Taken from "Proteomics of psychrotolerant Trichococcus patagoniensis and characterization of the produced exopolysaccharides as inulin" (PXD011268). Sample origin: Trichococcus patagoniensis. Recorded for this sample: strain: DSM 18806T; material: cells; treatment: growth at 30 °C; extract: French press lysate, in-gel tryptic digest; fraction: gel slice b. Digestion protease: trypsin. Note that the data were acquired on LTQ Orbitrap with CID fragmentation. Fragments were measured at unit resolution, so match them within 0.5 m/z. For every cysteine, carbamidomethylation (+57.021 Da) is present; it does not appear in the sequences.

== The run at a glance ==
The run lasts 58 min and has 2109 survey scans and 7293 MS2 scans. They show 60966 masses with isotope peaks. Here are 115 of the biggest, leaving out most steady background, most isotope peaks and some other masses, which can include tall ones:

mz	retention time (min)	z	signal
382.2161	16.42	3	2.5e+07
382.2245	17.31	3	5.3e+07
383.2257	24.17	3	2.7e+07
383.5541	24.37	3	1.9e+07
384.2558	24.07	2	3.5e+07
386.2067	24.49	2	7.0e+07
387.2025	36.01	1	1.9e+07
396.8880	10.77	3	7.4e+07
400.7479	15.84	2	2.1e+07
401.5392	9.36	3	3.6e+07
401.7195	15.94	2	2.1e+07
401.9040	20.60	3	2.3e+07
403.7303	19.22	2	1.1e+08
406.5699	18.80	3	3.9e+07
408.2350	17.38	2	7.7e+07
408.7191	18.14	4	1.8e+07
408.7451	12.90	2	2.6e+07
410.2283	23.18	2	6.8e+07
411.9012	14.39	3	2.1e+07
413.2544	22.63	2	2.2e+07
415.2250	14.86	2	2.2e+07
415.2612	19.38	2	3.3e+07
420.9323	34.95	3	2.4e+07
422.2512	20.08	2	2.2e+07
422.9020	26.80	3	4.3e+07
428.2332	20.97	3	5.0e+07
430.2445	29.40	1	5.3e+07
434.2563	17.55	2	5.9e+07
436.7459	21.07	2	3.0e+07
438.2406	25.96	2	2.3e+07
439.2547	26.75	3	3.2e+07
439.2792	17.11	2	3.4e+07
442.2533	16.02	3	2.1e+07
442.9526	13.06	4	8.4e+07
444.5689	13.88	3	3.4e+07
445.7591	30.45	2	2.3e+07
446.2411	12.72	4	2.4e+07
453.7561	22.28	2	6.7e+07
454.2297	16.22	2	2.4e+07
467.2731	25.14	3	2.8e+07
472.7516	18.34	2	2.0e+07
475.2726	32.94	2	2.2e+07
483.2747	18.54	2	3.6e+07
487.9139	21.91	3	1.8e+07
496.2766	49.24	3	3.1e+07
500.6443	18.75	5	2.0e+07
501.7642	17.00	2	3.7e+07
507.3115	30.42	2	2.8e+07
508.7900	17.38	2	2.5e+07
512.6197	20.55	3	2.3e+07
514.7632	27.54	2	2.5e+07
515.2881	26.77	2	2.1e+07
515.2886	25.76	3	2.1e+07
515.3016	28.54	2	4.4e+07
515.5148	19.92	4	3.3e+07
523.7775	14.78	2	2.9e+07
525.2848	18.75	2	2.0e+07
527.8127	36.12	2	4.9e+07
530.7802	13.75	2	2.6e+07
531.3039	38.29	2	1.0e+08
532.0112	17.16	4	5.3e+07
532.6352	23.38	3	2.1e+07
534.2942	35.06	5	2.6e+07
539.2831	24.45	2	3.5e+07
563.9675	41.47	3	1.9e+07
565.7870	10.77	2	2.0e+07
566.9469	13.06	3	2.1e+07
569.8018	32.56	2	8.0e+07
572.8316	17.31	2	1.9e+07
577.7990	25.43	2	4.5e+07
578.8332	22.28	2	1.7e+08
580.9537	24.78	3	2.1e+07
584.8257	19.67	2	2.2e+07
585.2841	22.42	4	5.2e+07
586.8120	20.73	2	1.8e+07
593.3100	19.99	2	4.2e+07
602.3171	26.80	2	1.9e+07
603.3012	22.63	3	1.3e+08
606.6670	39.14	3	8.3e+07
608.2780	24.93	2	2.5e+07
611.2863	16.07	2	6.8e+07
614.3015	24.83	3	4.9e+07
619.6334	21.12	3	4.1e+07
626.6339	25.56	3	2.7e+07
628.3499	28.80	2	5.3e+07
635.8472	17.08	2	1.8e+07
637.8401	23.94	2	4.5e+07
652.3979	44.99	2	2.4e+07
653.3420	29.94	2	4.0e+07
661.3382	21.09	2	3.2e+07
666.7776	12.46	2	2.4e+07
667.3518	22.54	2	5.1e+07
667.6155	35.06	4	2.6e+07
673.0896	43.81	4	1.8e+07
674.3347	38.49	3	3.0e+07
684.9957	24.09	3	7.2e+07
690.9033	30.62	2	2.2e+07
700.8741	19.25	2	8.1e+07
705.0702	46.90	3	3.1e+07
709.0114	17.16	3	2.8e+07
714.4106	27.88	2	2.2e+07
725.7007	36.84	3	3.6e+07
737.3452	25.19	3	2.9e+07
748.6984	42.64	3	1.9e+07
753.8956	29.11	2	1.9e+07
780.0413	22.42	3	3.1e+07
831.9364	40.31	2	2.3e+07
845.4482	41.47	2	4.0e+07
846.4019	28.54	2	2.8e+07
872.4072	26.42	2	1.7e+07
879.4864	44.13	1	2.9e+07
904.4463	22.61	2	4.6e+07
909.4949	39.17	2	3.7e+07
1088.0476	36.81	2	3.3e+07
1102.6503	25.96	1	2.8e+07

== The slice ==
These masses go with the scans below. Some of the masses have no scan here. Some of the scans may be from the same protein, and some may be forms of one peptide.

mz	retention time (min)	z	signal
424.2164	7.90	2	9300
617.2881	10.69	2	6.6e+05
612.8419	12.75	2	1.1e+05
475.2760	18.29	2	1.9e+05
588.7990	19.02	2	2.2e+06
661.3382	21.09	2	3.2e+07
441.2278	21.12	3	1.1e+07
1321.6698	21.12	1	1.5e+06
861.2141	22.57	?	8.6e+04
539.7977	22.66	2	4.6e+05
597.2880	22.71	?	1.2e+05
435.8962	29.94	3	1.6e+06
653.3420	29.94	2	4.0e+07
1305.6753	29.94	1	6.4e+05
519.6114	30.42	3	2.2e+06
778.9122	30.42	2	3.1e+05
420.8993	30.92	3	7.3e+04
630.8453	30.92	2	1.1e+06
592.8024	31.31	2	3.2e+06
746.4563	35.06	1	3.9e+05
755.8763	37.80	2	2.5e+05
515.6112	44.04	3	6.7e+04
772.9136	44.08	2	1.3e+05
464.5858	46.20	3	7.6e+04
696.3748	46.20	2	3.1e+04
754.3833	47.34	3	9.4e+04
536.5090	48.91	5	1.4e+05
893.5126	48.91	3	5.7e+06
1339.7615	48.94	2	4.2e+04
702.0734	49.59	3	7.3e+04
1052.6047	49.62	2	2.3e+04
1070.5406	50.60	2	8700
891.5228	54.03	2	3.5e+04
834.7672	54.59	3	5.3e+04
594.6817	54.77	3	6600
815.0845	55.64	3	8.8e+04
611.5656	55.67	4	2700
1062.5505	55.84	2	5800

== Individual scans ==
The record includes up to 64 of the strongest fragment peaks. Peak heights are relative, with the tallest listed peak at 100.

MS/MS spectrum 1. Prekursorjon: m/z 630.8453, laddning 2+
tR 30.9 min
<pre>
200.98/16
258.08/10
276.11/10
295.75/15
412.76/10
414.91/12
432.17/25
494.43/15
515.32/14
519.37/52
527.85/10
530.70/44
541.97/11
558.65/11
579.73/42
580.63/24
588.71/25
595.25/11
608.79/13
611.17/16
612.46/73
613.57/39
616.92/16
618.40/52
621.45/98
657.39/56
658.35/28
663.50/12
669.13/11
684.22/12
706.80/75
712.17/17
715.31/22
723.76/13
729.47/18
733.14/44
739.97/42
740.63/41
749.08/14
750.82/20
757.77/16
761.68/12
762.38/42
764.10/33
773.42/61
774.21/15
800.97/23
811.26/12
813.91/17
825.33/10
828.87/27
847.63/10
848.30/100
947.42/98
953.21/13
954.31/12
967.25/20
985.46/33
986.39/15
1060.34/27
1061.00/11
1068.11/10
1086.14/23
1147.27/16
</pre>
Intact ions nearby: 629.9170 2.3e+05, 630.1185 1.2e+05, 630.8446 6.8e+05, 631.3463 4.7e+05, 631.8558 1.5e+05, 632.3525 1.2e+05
ID: ISIVDDVSGVTR [confident]
Source protein: GTPase Der (der, A0A2T5ILJ8)
Matched peaks: y2 at 276.11, y4 at 432.17, y5 at 519.37, y6 at 618.40, y7 at 733.14, y8 at 848.30, y9 at 947.42, y10 at 1060.34, y10^2 at 530.70, b2 at 200.98, b10 at 985.46, y2-18 at 258.08, y7-18 at 715.31, b8-18 at 811.26, parent-18^2 at 621.45, b10 iso1 at 986.39

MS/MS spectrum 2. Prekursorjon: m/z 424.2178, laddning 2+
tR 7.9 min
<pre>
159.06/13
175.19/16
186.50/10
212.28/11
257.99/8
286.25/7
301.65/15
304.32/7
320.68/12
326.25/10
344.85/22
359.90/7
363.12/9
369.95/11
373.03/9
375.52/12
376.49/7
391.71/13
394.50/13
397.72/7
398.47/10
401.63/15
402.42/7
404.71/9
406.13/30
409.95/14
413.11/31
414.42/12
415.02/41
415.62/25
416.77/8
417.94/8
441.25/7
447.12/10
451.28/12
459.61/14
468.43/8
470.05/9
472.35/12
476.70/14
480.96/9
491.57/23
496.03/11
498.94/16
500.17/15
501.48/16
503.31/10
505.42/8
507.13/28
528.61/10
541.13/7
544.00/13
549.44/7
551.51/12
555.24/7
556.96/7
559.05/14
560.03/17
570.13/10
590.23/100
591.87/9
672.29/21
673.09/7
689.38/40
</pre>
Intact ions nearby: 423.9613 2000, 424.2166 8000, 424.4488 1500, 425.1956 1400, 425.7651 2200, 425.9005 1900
ID: SAVSQAER [confident]
Source protein: Cell division protein FtsA (ftsA, A0A2T5IR26)
Matched peaks: y1 at 175.19, y2 at 304.32, y4 at 503.31, y5 at 590.23, y6 at 689.38, b2 at 159.06, b3 at 257.99, y2-18 at 286.25, parent-18^2 at 415.02

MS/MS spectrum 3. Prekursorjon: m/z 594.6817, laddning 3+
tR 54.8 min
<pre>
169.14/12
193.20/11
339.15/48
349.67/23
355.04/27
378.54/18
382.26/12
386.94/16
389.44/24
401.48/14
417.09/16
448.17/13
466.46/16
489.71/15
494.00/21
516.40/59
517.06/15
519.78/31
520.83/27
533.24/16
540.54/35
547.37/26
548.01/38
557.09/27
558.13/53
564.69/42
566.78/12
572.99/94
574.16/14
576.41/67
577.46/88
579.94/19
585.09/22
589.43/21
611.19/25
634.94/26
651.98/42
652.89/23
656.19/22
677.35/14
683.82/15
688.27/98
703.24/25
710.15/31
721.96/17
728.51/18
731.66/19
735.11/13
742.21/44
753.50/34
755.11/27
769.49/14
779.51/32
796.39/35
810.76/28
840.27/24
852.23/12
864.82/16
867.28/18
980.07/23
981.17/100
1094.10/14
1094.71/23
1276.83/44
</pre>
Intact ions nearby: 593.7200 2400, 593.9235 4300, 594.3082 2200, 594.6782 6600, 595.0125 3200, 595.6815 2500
ID: VPVPTGSLTELVTVLEK [confident]
Source protein: Glyceraldehyde-3-phosphate dehydrogenase (C8U37_105161, A0A2T5IN64)
Matched peaks: y3 at 389.44, y5 at 589.43, y6 at 688.27, y7^2 at 401.48, y9^2 at 516.40, y10^2 at 572.99, b11 at 1094.71, b11^2 at 548.01, y14-18^2 at 735.11, b6-18 at 533.24, a2 at 169.14

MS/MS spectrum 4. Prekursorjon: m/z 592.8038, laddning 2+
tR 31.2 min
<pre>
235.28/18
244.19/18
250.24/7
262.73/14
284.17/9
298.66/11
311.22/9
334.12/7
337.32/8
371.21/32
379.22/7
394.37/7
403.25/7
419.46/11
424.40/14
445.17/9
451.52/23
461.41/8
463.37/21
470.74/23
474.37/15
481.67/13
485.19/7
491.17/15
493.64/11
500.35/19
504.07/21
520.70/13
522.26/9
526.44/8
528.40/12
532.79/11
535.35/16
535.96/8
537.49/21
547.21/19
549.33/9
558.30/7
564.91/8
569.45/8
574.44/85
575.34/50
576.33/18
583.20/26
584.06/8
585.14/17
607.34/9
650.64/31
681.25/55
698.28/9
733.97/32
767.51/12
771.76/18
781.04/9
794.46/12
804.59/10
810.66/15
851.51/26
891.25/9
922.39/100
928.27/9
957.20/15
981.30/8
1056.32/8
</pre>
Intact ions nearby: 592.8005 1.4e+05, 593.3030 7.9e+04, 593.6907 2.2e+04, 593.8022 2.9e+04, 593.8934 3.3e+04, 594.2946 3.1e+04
ID: YVAGLDDIYR [confident]
Source protein: Cell division protein FtsA (ftsA, A0A2T5IR26)
Matched peaks: y5 at 681.25, y6 at 794.46, y7 at 851.51, y8 at 922.39, b3 at 334.12, b5 at 504.07, a2 at 235.28

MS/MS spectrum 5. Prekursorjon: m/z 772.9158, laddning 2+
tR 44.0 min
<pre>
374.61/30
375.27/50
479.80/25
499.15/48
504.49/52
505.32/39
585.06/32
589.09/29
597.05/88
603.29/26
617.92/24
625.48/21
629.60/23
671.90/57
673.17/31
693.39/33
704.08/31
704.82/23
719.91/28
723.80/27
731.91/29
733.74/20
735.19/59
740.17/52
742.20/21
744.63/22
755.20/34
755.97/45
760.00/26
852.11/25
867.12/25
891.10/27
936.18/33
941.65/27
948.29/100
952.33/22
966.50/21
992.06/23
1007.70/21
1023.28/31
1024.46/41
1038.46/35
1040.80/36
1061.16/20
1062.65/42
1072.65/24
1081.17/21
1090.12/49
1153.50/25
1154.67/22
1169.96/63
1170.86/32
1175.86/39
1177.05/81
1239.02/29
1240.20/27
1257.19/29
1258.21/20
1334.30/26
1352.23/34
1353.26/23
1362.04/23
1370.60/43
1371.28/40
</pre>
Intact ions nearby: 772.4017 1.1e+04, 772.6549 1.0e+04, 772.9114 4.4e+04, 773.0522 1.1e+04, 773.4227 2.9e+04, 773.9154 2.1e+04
ID: GVIVDIDETVESIR [confident]
Source protein: Cell division protein FtsA (ftsA, A0A2T5IR26)
Matched peaks: y3 at 375.27, y4 at 504.49, y5 at 603.29, y8 at 948.29, y10^2 at 589.09, y13^2 at 744.63, b13 at 1370.60

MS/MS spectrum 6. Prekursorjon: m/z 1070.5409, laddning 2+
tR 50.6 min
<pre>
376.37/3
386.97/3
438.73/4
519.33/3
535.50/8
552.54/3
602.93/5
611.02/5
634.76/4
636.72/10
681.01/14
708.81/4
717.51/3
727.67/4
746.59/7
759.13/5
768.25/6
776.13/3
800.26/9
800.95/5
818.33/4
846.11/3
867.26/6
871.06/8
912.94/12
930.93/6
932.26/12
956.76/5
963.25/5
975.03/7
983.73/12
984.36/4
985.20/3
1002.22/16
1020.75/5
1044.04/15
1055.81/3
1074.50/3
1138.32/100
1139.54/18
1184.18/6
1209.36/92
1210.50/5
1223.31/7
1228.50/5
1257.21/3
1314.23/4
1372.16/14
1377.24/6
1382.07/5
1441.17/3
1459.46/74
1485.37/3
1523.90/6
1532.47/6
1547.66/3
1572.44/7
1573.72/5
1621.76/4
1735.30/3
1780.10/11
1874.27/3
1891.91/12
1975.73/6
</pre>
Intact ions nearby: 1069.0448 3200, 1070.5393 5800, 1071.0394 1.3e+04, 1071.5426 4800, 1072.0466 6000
ID: EFQYLSYAPIM[+15.9949]YVSAITK [fairly confident]
Source protein: GTPase Der (der, A0A2T5ILJ8)
Matched peaks: y10 at 1138.32, y11 at 1209.36, y13 at 1459.46, y14 at 1572.44, y16^2 at 932.26, b5 at 681.01, b8 at 1002.22, b3-18 at 386.97, b17-18 at 1975.73, y11 iso1 at 1210.50

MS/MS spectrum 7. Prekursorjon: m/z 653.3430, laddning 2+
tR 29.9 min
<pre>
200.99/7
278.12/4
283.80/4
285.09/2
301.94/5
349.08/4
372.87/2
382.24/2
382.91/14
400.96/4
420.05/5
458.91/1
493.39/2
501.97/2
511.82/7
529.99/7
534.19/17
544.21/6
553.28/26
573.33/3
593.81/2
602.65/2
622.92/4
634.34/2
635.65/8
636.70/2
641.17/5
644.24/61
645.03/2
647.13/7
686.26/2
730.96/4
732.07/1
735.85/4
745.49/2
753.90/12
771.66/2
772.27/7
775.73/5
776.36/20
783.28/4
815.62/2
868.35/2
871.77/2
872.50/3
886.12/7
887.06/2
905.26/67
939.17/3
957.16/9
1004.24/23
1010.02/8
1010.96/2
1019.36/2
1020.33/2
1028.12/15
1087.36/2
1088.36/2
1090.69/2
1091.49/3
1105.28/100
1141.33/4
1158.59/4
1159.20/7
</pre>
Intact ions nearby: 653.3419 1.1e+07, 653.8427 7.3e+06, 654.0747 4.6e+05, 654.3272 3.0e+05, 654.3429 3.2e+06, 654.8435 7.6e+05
ID: TVTVEEINAAMK [confident]
Source protein: Glyceraldehyde-3-phosphate dehydrogenase (C8U37_105161, A0A2T5IN64)
Matched peaks: y2 at 278.12, y3 at 349.08, y4 at 420.05, y5 at 534.19, y6 at 647.13, y7 at 776.36, y8 at 905.26, y9 at 1004.24, y10 at 1105.28, y10^2 at 553.28, b2 at 200.99, b3 at 301.94, b4 at 400.96, b5 at 529.99, b7 at 772.27, b8 at 886.12, b9 at 957.16, b10 at 1028.12, b11 at 1159.20, b3-18 at 283.80, b4-18 at 382.91, b6-18 at 641.17, b8-18 at 868.35, b9-18 at 939.17, b11-18 at 1141.33, parent-18^2 at 644.24, b8 iso1 at 887.06

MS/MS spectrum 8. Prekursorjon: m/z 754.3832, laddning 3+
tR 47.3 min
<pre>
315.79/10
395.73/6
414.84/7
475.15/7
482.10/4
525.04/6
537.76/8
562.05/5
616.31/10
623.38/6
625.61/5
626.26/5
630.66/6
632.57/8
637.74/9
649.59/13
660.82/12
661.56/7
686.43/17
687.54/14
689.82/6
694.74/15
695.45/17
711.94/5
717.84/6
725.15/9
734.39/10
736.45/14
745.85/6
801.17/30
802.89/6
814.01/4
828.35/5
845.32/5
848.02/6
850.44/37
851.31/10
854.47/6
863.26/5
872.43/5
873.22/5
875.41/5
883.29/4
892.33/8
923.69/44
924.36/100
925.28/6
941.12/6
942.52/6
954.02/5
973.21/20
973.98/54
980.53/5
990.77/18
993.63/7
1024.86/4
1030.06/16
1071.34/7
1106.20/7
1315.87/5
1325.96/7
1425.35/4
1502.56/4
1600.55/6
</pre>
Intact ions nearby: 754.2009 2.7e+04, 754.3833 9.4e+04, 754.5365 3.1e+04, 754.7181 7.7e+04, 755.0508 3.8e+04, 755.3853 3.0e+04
ID: SDIVM[+15.9949]VVLNAEEGIQEQDKK [fairly confident]
Source protein: GTPase Der (der, A0A2T5ILJ8)
Matched peaks: y9^2 at 537.76, y11^2 at 637.74, y12^2 at 694.74, y14^2 at 801.17, y15^2 at 850.44, y16^2 at 924.36, y16^3 at 616.31, y17^2 at 973.98, y17^3 at 649.59, y18^2 at 1030.06, b16^2 at 872.43

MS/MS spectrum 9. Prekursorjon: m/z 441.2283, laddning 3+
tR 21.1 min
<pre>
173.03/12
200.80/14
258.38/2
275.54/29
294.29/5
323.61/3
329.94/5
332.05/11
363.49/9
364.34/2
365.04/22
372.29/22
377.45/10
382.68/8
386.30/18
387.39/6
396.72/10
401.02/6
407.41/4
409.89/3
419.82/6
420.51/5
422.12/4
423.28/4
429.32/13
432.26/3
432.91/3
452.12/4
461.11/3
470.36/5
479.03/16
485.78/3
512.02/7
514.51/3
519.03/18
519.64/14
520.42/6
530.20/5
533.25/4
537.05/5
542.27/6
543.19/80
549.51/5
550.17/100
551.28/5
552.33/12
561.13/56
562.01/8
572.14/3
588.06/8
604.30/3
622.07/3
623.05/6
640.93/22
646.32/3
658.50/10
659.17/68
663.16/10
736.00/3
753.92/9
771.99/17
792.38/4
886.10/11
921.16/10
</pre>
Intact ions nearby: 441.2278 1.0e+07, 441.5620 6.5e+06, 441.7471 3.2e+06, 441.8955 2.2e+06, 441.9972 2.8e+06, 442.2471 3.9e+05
Compared with scan 7, this peptide measures about 15.99 Da heavier. Shared peaks include that scan's b2, b4, b5 and b8. Shifted by that mass: scan 7's y3 to 365.04, y5 to 550.17, y6 to 663.16, y7 to 792.38, y8 to 921.16.
ID: TVTVEEINAAM[+15.9949]K [confident]
Source protein: Glyceraldehyde-3-phosphate dehydrogenase (C8U37_105161, A0A2T5IN64)
Matched peaks: y3 at 365.04, y5 at 550.17, y5^2 at 275.54, y6 at 663.16, y6^2 at 332.05, y7 at 792.38, y7^2 at 396.72, y8 at 921.16, y8^2 at 461.11, y10^2 at 561.13, b2 at 200.80, b4 at 401.02, b5 at 530.20, b6 at 659.17, b8 at 886.10, b9^2 at 479.03, b7-18^2 at 377.45, a2 at 173.03, y5 iso1 at 551.28

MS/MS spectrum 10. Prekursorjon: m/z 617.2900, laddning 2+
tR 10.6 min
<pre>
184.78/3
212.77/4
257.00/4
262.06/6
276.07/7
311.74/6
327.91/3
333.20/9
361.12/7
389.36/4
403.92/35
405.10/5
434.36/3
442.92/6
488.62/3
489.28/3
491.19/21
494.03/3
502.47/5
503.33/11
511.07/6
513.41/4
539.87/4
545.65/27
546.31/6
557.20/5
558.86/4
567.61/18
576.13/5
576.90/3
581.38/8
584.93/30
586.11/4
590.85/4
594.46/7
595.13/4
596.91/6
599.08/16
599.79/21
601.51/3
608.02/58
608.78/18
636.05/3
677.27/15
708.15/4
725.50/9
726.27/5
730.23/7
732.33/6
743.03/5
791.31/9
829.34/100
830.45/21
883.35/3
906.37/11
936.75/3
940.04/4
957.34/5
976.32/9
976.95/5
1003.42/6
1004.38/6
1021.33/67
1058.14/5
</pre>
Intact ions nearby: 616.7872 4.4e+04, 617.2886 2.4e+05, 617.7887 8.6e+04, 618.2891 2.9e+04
ID: VLDDNGEGTASR [confident]
Source protein: Subtilisin family serine protease (C8U37_10863, A0A2T5IKZ1)
Matched peaks: y2 at 262.06, y3 at 333.20, y5 at 491.19, y7 at 677.27, y8 at 791.31, y9 at 906.37, y10 at 1021.33, y11^2 at 567.61, b5 at 557.20, y10-18 at 1003.42, y10-17 at 1004.38, b9-18 at 883.35, parent-18^2 at 608.02

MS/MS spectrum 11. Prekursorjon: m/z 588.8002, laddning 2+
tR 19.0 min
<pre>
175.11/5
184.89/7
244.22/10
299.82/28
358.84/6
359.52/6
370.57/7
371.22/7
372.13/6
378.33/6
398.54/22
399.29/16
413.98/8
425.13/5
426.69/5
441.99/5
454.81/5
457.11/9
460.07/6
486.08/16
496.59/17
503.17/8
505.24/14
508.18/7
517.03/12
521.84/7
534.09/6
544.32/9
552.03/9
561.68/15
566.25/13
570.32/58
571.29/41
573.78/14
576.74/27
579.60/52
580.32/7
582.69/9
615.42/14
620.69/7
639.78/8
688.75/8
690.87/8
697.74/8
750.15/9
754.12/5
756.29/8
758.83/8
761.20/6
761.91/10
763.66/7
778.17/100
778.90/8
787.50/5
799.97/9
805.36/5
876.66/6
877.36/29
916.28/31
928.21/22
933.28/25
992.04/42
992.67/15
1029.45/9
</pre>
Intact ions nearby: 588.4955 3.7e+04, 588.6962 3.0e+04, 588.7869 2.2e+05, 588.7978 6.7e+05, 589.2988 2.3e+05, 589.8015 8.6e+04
ID: ALDVYENQPK [confident]
Source protein: Glycogen synthase (glgA, A0A2T5IN53)
Matched peaks: y2 at 244.22, y4 at 486.08, y5 at 615.42, y6 at 778.17, y7 at 877.36, y8 at 992.04, y8^2 at 496.59, b2 at 184.89, b4 at 399.29, b7 at 805.36, b8 at 933.28, y6-17 at 761.20, b8-17 at 916.28, a4 at 371.22, b5-18 or y9-18^2 at 544.32, parent-18^2 at 579.60

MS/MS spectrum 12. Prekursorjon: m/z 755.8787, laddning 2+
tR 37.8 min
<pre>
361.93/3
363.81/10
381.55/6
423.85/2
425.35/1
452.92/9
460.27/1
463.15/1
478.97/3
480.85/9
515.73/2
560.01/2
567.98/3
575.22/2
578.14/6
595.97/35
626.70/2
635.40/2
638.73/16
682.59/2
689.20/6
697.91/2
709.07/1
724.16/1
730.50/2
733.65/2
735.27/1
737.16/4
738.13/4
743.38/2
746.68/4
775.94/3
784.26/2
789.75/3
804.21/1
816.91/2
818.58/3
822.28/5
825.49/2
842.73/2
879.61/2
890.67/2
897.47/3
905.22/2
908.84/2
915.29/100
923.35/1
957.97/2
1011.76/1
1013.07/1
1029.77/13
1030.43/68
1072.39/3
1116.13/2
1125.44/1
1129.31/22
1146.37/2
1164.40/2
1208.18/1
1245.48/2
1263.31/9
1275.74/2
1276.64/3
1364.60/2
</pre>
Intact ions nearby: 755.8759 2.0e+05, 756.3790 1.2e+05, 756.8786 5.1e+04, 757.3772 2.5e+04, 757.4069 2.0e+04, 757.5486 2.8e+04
ID: FSFVDPEGGDLVTK [confident]
Source protein: Cell division protein FtsA (ftsA, A0A2T5IR26)
Matched peaks: y5 at 575.22, y7 at 689.20, y9 at 915.29, y10 at 1030.43, y11 at 1129.31, y12 at 1276.64, y12^2 at 638.73, b4 at 480.85, b5 at 595.97, b7 at 822.28, b11 at 1164.40, b12 at 1263.31, y9-18 at 897.47, b3-18 at 363.81, b5-18 at 578.14, a4 at 452.92, a5 at 567.98, parent-18^2 at 746.68

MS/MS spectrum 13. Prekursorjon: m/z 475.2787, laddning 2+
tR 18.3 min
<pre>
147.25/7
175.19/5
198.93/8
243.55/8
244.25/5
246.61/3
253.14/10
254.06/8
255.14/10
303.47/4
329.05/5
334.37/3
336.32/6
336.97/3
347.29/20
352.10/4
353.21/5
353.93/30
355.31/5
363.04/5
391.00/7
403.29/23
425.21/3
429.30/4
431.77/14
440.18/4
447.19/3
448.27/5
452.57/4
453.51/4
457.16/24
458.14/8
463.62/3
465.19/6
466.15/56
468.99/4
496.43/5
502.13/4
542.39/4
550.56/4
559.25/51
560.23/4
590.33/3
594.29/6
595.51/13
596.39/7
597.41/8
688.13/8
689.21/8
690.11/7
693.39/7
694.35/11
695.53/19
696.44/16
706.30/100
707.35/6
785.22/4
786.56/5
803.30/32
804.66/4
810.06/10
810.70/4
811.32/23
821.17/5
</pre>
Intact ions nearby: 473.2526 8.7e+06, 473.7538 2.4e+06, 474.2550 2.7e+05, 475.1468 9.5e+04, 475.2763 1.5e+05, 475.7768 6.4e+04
ID: SGVFGNKLK [fairly confident]
Source protein: Chorismate synthase (aroC, A0A2T5IN05)
Matched peaks: y5 at 559.25, y6 at 706.30, y6^2 at 353.93, y7^2 at 403.29, y8^2 at 431.77, b4 at 391.00, b5 at 448.27, b8 at 803.30, parent-18^2 at 466.15, y5 iso1 at 560.23, y6 iso1 at 707.35

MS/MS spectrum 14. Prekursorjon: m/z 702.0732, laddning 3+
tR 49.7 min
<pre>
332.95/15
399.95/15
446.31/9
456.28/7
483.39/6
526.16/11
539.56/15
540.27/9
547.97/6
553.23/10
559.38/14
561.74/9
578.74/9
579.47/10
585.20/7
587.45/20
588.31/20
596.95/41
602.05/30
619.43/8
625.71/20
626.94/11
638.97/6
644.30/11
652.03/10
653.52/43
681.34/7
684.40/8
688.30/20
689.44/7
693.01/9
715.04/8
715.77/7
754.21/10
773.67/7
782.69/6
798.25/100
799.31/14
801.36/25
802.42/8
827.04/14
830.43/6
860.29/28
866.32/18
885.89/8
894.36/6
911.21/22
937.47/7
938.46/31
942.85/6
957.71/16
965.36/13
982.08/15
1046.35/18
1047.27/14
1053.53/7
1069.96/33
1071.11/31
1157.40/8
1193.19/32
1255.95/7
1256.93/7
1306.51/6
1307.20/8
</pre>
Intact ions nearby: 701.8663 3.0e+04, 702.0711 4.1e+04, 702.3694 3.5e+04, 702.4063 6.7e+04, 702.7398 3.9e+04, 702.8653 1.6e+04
ID: DLPGGIVLTGGAAALPGVVDLAK [fairly confident]
Source protein: Cell division protein FtsA (ftsA, A0A2T5IR26)
Matched peaks: y6 at 644.30, y8 at 798.25, y9 at 911.21, y9^2 at 456.28, y11 at 1053.53, y21^2 at 938.46, b7 at 652.03, b9 at 866.32, b12^2 at 526.16, b13^2 at 561.74, b14 at 1193.19, b14^2 at 596.95, b15 at 1306.51, b15^2 at 653.52, y9-17 at 894.36, y10-17 at 965.36, y8 iso1 at 799.31

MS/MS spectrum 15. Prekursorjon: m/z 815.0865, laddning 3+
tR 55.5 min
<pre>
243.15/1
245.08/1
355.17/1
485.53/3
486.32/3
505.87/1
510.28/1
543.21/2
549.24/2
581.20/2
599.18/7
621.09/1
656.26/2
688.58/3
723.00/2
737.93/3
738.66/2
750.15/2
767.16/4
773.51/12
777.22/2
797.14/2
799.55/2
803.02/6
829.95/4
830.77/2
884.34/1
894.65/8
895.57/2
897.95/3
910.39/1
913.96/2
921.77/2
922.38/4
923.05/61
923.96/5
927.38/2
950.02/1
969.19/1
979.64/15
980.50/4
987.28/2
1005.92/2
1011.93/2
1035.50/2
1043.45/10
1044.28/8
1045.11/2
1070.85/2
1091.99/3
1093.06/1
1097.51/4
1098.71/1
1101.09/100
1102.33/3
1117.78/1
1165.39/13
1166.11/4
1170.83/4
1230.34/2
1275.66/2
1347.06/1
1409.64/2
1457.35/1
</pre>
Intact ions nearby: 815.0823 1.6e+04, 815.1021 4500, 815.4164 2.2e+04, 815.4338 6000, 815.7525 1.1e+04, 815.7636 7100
ID: DAGIEIGVTGAIKVDHNYLTNDK [fairly confident]
Source protein: NADPH-dependent 2,4-dienoyl-CoA reductase/sulfur reductase-like enzyme (C8U37_10848, A0A2T5IKY5)
Matched peaks: y16^2 at 894.65, y17^2 at 923.05, y18^2 at 979.64, b6 at 599.18, b7 at 656.26, b12 at 1097.51, y17-18^2 at 913.96

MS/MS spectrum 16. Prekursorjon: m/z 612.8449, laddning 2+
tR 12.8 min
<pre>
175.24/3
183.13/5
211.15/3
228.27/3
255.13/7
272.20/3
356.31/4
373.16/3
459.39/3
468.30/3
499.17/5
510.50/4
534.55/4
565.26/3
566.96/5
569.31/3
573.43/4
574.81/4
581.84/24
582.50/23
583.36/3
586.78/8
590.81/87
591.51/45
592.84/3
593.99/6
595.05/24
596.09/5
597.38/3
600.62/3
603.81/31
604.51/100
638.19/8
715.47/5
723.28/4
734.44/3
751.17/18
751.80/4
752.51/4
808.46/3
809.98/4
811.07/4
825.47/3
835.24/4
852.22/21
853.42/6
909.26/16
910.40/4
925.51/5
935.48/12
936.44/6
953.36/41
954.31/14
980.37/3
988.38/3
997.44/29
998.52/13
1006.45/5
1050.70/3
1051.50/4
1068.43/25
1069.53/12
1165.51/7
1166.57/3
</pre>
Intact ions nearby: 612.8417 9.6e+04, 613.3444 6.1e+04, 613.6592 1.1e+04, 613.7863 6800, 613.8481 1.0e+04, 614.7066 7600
ID: RAPGQGALTTPR [confident]
Source protein: Chorismate synthase (aroC, A0A2T5IN05)
Matched peaks: y3 at 373.16, y10 at 997.44, y10^2 at 499.17, y11 at 1068.43, b7 at 638.19, b8 at 751.17, b9 at 852.22, b10 at 953.36, y10-17 at 980.37, y11-17 at 1051.50, b9-17 at 835.24, b10-18 at 935.48, a8 at 723.28, parent-18^2 at 603.81, parent-17^2 at 604.51, b9 iso1 at 853.42, b10 iso1 at 954.31, y10 iso1 at 998.52, y11 iso1 at 1069.53

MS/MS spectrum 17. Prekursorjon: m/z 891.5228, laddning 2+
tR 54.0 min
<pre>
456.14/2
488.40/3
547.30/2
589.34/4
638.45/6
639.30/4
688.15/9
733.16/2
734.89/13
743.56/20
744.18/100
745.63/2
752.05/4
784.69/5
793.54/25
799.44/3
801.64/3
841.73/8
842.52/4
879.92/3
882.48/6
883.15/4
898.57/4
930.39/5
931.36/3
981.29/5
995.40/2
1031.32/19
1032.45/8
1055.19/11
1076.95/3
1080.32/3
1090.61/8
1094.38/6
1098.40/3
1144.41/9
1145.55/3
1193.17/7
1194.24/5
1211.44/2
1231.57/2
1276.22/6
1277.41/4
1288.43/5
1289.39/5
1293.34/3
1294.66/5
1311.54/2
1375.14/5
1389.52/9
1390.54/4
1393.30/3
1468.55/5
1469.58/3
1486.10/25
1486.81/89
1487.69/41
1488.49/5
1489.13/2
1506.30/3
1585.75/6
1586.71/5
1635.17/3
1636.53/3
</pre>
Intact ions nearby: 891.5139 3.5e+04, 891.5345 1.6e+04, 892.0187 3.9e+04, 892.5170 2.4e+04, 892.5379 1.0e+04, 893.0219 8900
ID: VPVPTGSLTELVTVLEK [confident]
Source protein: Glyceraldehyde-3-phosphate dehydrogenase (C8U37_105161, A0A2T5IN64)
Matched peaks: y6 at 688.15, y8 at 930.39, y9 at 1031.32, y10 at 1144.41, y11 at 1231.57, y12 at 1288.43, y13 at 1389.52, y14 at 1486.81, y14^2 at 744.18, y15 at 1585.75, y15^2 at 793.54, y16^2 at 841.73, b10 at 981.29, b11 at 1094.38, b13 at 1294.66, y14-18 at 1468.55, y14-18^2 at 734.89, b8-18 at 733.16, y8 iso1 at 931.36, y9 iso1 at 1032.45, y10 iso1 at 1145.55, y12 iso1 at 1289.39, y13 iso1 at 1390.54, y14 iso1 at 1487.69, y15 iso1 at 1586.71

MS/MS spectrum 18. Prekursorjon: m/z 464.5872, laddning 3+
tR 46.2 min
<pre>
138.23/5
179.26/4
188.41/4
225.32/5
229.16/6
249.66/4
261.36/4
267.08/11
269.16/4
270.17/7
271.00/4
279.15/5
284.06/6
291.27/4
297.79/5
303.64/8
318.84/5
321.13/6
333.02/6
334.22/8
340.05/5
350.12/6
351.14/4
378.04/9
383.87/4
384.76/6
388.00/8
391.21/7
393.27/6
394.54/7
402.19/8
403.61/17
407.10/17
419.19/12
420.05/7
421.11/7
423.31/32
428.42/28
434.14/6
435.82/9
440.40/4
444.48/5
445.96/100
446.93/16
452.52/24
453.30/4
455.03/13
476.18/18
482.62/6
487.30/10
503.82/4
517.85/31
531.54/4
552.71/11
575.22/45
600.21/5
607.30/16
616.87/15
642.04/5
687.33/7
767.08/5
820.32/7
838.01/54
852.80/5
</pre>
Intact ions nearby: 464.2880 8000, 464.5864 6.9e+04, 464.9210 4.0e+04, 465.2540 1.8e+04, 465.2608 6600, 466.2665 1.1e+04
ID: ELDDIAKALFEK [confident]
Source protein: Methionine aminopeptidase (map, A0A2T5IC76)
Matched peaks: y3 at 423.31, y5 at 607.30, y7^2 at 403.61, y9^2 at 517.85, y10^2 at 575.22, b7^2 at 393.27, b4-18 at 455.03, b9-18^2 at 476.18

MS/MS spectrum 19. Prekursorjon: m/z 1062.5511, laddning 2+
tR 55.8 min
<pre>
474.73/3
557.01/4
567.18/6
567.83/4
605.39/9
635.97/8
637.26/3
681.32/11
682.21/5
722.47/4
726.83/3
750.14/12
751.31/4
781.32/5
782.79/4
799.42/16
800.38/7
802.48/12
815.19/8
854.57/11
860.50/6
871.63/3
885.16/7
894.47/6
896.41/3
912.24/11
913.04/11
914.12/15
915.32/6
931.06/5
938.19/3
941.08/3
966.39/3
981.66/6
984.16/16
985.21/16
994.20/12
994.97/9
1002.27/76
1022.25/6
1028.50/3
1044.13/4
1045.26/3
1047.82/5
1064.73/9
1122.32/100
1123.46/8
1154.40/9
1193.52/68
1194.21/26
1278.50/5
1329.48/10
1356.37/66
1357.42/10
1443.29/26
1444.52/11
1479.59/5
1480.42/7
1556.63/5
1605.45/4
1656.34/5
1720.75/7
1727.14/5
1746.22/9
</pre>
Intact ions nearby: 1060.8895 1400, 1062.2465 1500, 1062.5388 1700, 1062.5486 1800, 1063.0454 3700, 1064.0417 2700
Against scan 6, the neutral mass is about 15.98 Da lighter. Recurring here: scan 6's b5 and b8. Moved by the same mass: that scan's y10 to 1122.32, y11 to 1193.52, y13 to 1443.29, y14 to 1556.63.
ID: EFQYLSYAPIMYVSAITK [confident]
Source protein: GTPase Der (der, A0A2T5ILJ8)
Matched peaks: y7 at 781.32, y8 at 912.24, y10 at 1122.32, y11 at 1193.52, y12 at 1356.37, y13 at 1443.29, y14 at 1556.63, y15^2 at 860.50, b4 at 567.83, b5 at 681.32, b7 at 931.06, b8 at 1002.27, b13 at 1605.45, b6-18 at 750.14, b7-18 at 913.04, b7-17 at 914.12, b8-18 at 984.16, b8-17 at 985.21, b10-18 at 1194.21, b5 iso1 at 682.21, y10 iso1 at 1123.46, y12 iso1 at 1357.42

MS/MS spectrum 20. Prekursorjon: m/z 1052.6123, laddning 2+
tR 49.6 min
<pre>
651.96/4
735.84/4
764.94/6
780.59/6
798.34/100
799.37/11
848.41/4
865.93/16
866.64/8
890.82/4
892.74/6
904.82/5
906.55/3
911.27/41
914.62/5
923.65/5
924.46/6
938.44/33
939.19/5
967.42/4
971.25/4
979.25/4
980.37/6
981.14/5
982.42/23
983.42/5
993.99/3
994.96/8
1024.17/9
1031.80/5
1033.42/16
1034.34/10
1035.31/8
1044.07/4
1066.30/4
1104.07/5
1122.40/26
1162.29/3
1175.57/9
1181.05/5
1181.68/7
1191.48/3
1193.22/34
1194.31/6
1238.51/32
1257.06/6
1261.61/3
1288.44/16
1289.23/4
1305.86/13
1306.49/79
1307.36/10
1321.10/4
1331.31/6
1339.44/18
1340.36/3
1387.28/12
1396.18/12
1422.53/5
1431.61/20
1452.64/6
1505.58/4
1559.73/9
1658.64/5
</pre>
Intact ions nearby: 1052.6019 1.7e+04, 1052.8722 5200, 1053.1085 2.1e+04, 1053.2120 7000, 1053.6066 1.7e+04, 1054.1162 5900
The same neutral mass as scan 14, at another charge and at about the same time. The peaks in common include that scan's b14, b15, y8, y9 and y21^2.
ID: DLPGGIVLTGGAAALPGVVDLAK [confident]
Source protein: Cell division protein FtsA (ftsA, A0A2T5IR26)
Matched peaks: y8 at 798.34, y9 at 911.27, y10 at 982.42, y13 at 1181.68, y14 at 1238.51, y15 at 1339.44, y16 at 1452.64, y21^2 at 938.44, y22^2 at 994.96, b11 at 980.37, b13 at 1122.40, b14 at 1193.22, b15 at 1306.49, b18 at 1559.73, b19 at 1658.64, b9-18 at 848.41, b12-18 at 1033.42, b14-18 at 1175.57, b15-18 at 1288.44, y8 iso1 at 799.37, y10 iso1 at 983.42, b12-18 iso1 at 1034.34, b14 iso1 at 1194.31, b15 iso1 at 1307.36, y15 iso1 at 1340.36

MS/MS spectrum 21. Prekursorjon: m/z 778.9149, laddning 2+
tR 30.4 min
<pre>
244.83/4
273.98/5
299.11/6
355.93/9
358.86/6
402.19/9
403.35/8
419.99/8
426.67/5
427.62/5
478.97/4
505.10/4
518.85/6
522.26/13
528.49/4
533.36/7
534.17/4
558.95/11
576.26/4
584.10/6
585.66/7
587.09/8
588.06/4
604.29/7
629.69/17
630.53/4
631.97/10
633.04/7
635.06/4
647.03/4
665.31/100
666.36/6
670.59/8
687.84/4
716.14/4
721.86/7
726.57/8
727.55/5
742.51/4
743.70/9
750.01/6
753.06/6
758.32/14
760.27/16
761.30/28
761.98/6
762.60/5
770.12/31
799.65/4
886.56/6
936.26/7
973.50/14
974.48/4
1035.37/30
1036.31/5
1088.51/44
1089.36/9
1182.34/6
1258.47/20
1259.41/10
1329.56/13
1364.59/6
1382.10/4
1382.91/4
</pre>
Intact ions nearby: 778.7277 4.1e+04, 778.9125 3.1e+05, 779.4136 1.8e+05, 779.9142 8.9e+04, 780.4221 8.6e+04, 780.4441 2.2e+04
ID: NIAGIDSQHVFTVR [confident]
Source protein: NADPH-dependent 2,4-dienoyl-CoA reductase/sulfur reductase-like enzyme (C8U37_10848, A0A2T5IKY5)
Matched peaks: y2 at 273.98, y4 at 522.26, y6 at 758.32, y7 at 886.56, y8 at 973.50, y9 at 1088.51, y11 at 1258.47, y11^2 at 629.69, y12 at 1329.56, y12^2 at 665.31, y13^2 at 721.86, b3 at 299.11, b4 at 355.93, b6 at 584.10, b9 at 936.26, b10 at 1035.37, b11 at 1182.34, y4-17 at 505.10, y5-17 at 604.29, b13-18 at 1364.59, parent-18^2 at 770.12, y8 iso1 at 974.48, b10 iso1 at 1036.31, y9 iso1 at 1089.36, y11 iso1 at 1259.41

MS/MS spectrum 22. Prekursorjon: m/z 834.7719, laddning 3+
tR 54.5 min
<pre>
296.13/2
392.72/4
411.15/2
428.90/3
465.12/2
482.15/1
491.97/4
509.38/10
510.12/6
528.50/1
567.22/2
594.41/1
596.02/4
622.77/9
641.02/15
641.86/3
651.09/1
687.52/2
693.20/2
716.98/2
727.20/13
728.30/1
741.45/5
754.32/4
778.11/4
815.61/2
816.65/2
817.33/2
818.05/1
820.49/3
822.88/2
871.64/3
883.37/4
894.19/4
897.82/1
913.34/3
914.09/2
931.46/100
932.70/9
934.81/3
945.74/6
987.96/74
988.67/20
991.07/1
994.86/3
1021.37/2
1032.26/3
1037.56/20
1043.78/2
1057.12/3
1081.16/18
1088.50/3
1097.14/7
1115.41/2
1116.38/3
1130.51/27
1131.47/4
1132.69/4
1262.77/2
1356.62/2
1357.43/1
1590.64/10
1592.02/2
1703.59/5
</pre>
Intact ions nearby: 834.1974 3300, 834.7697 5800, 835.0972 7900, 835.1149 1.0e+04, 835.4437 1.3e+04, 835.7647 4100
ID: EIVSVIPEEFIVDGFDGIRDPR [fairly confident]
Source protein: Cell division protein FtsA (ftsA, A0A2T5IR26)
Matched peaks: y16^2 at 931.46, y17^2 at 987.96, y18^2 at 1037.56, y19^2 at 1081.16, b20^2 at 1116.38, b13-18^2 at 727.20, y20^2 or y10-17 at 1130.51

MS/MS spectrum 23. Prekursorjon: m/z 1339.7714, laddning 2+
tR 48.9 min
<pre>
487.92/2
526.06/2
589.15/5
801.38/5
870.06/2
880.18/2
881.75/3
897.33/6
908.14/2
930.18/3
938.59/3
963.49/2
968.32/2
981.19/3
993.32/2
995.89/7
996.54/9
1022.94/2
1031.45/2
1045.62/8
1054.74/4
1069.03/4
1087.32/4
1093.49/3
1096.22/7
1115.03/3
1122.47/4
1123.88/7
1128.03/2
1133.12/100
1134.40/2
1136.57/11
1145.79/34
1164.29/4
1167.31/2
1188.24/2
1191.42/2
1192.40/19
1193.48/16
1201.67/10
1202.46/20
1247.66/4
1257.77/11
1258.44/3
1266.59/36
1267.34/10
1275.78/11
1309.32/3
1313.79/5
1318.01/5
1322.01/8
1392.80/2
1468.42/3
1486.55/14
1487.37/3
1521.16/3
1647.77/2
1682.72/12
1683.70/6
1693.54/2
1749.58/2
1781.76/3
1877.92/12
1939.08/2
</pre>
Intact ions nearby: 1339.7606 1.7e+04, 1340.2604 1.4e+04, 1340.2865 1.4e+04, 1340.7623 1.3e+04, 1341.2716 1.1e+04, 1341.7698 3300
Relative to scan 17, the neutral mass is about 896.50 Da heavier. Shared peaks include that scan's y9 and y14. Moved by the same mass: scan 17's b10 to 1877.92 (b19 here).
ID: GKLDGAAQRVPVPTGSLTELVTVLEK [confident]
Source protein: Glyceraldehyde-3-phosphate dehydrogenase (C8U37_105161, A0A2T5IN64)
Matched peaks: y5 at 589.15, y7 at 801.38, y9 at 1031.45, y14 at 1486.55, y16 at 1682.72, y17 at 1781.76, y20^2 at 1069.03, y22^2 at 1133.12, b9 at 897.33, b10 at 996.54, b11 at 1093.49, b12 at 1192.40, b17 at 1647.77, b19 at 1877.92, b23^2 at 1145.79, b24^2 at 1202.46, b25^2 at 1266.59, b9-17 at 880.18, b23-18^2 at 1136.57, b25-18^2 at 1257.77, a10 at 968.32, b12 iso1 at 1193.48, y14 iso1 at 1487.37, y16 iso1 at 1683.70

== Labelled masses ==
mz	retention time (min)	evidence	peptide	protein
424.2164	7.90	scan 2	SAVSQAER	ftsA
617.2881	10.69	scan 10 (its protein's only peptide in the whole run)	VLDDNGEGTASR	Subtilisin family serine protease (A0A2T5IKZ1) (rests on one peptide)
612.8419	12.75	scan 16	RAPGQGALTTPR	aroC
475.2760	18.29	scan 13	SGVFGNKLK	aroC
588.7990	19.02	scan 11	ALDVYENQPK	glgA
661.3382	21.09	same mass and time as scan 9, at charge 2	TVTVEEINAAM[+15.9949]K	Glyceraldehyde-3-phosphate dehydrogenase (A0A2T5IN64)
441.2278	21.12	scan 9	TVTVEEINAAM[+15.9949]K	Glyceraldehyde-3-phosphate dehydrogenase (A0A2T5IN64)
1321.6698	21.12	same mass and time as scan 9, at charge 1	TVTVEEINAAM[+15.9949]K	Glyceraldehyde-3-phosphate dehydrogenase (A0A2T5IN64)
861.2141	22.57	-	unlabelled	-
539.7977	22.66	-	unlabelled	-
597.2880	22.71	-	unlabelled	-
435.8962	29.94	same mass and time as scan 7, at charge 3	TVTVEEINAAMK	Glyceraldehyde-3-phosphate dehydrogenase (A0A2T5IN64)
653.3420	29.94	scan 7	TVTVEEINAAMK	Glyceraldehyde-3-phosphate dehydrogenase (A0A2T5IN64)
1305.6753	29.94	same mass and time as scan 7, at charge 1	TVTVEEINAAMK	Glyceraldehyde-3-phosphate dehydrogenase (A0A2T5IN64)
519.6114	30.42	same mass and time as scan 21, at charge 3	NIAGIDSQHVFTVR	NADPH-dependent 2,4-dienoyl-CoA reductase/sulfur reductase-like enzyme (A0A2T5IKY5)
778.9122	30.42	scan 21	NIAGIDSQHVFTVR	NADPH-dependent 2,4-dienoyl-CoA reductase/sulfur reductase-like enzyme (A0A2T5IKY5)
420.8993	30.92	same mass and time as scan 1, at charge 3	ISIVDDVSGVTR	der
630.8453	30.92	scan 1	ISIVDDVSGVTR	der
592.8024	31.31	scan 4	YVAGLDDIYR	ftsA
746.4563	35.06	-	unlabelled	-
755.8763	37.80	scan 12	FSFVDPEGGDLVTK	ftsA
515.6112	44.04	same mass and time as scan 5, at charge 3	GVIVDIDETVESIR	ftsA
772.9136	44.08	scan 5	GVIVDIDETVESIR	ftsA
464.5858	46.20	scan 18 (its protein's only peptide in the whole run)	ELDDIAKALFEK	map (rests on one peptide)
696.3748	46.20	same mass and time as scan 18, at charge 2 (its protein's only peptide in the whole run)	ELDDIAKALFEK	map (rests on one peptide)
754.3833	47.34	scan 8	SDIVM[+15.9949]VVLNAEEGIQEQDKK	der
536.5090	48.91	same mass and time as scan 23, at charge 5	GKLDGAAQRVPVPTGSLTELVTVLEK	Glyceraldehyde-3-phosphate dehydrogenase (A0A2T5IN64)
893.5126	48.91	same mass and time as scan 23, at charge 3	GKLDGAAQRVPVPTGSLTELVTVLEK	Glyceraldehyde-3-phosphate dehydrogenase (A0A2T5IN64)
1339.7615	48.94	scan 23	GKLDGAAQRVPVPTGSLTELVTVLEK	Glyceraldehyde-3-phosphate dehydrogenase (A0A2T5IN64)
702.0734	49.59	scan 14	DLPGGIVLTGGAAALPGVVDLAK	ftsA
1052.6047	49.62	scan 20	DLPGGIVLTGGAAALPGVVDLAK	ftsA
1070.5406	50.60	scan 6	EFQYLSYAPIM[+15.9949]YVSAITK	der
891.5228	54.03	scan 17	VPVPTGSLTELVTVLEK	Glyceraldehyde-3-phosphate dehydrogenase (A0A2T5IN64)
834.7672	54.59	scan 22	EIVSVIPEEFIVDGFDGIRDPR	ftsA
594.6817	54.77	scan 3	VPVPTGSLTELVTVLEK	Glyceraldehyde-3-phosphate dehydrogenase (A0A2T5IN64)
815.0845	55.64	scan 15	DAGIEIGVTGAIKVDHNYLTNDK	NADPH-dependent 2,4-dienoyl-CoA reductase/sulfur reductase-like enzyme (A0A2T5IKY5)
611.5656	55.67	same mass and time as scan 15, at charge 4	DAGIEIGVTGAIKVDHNYLTNDK	NADPH-dependent 2,4-dienoyl-CoA reductase/sulfur reductase-like enzyme (A0A2T5IKY5)
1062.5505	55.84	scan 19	EFQYLSYAPIMYVSAITK	der

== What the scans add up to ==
- Scans 1, 6, 8 and 19: 3 peptides of GTPase Der (der, A0A2T5ILJ8). These scans cover residues 28-39, 259-278 and 317-334 of its 437 residues.
- Scans 2, 4, 5, 12, 14, 20 and 22: 6 peptides of Cell division protein FtsA (ftsA, A0A2T5IR26). These scans cover residues 60-81, 139-160, 241-254, 332-354 and 385-394 of its 453 residues.
- Scans 3, 7, 9, 17 and 23: 3 peptides of Glyceraldehyde-3-phosphate dehydrogenase (C8U37_105161, A0A2T5IN64). These scans cover residues 226-263 of its 333 residues.
- Scans 13 and 16: 2 peptides of Chorismate synthase (aroC, A0A2T5IN05). These scans cover residues 2-10 and 47-58 of its 365 residues.
- Scans 15 and 21: 2 peptides of NADPH-dependent 2,4-dienoyl-CoA reductase/sulfur reductase-like enzyme (C8U37_10848, A0A2T5IKY5). These scans cover residues 123-136 and 253-275 of its 565 residues.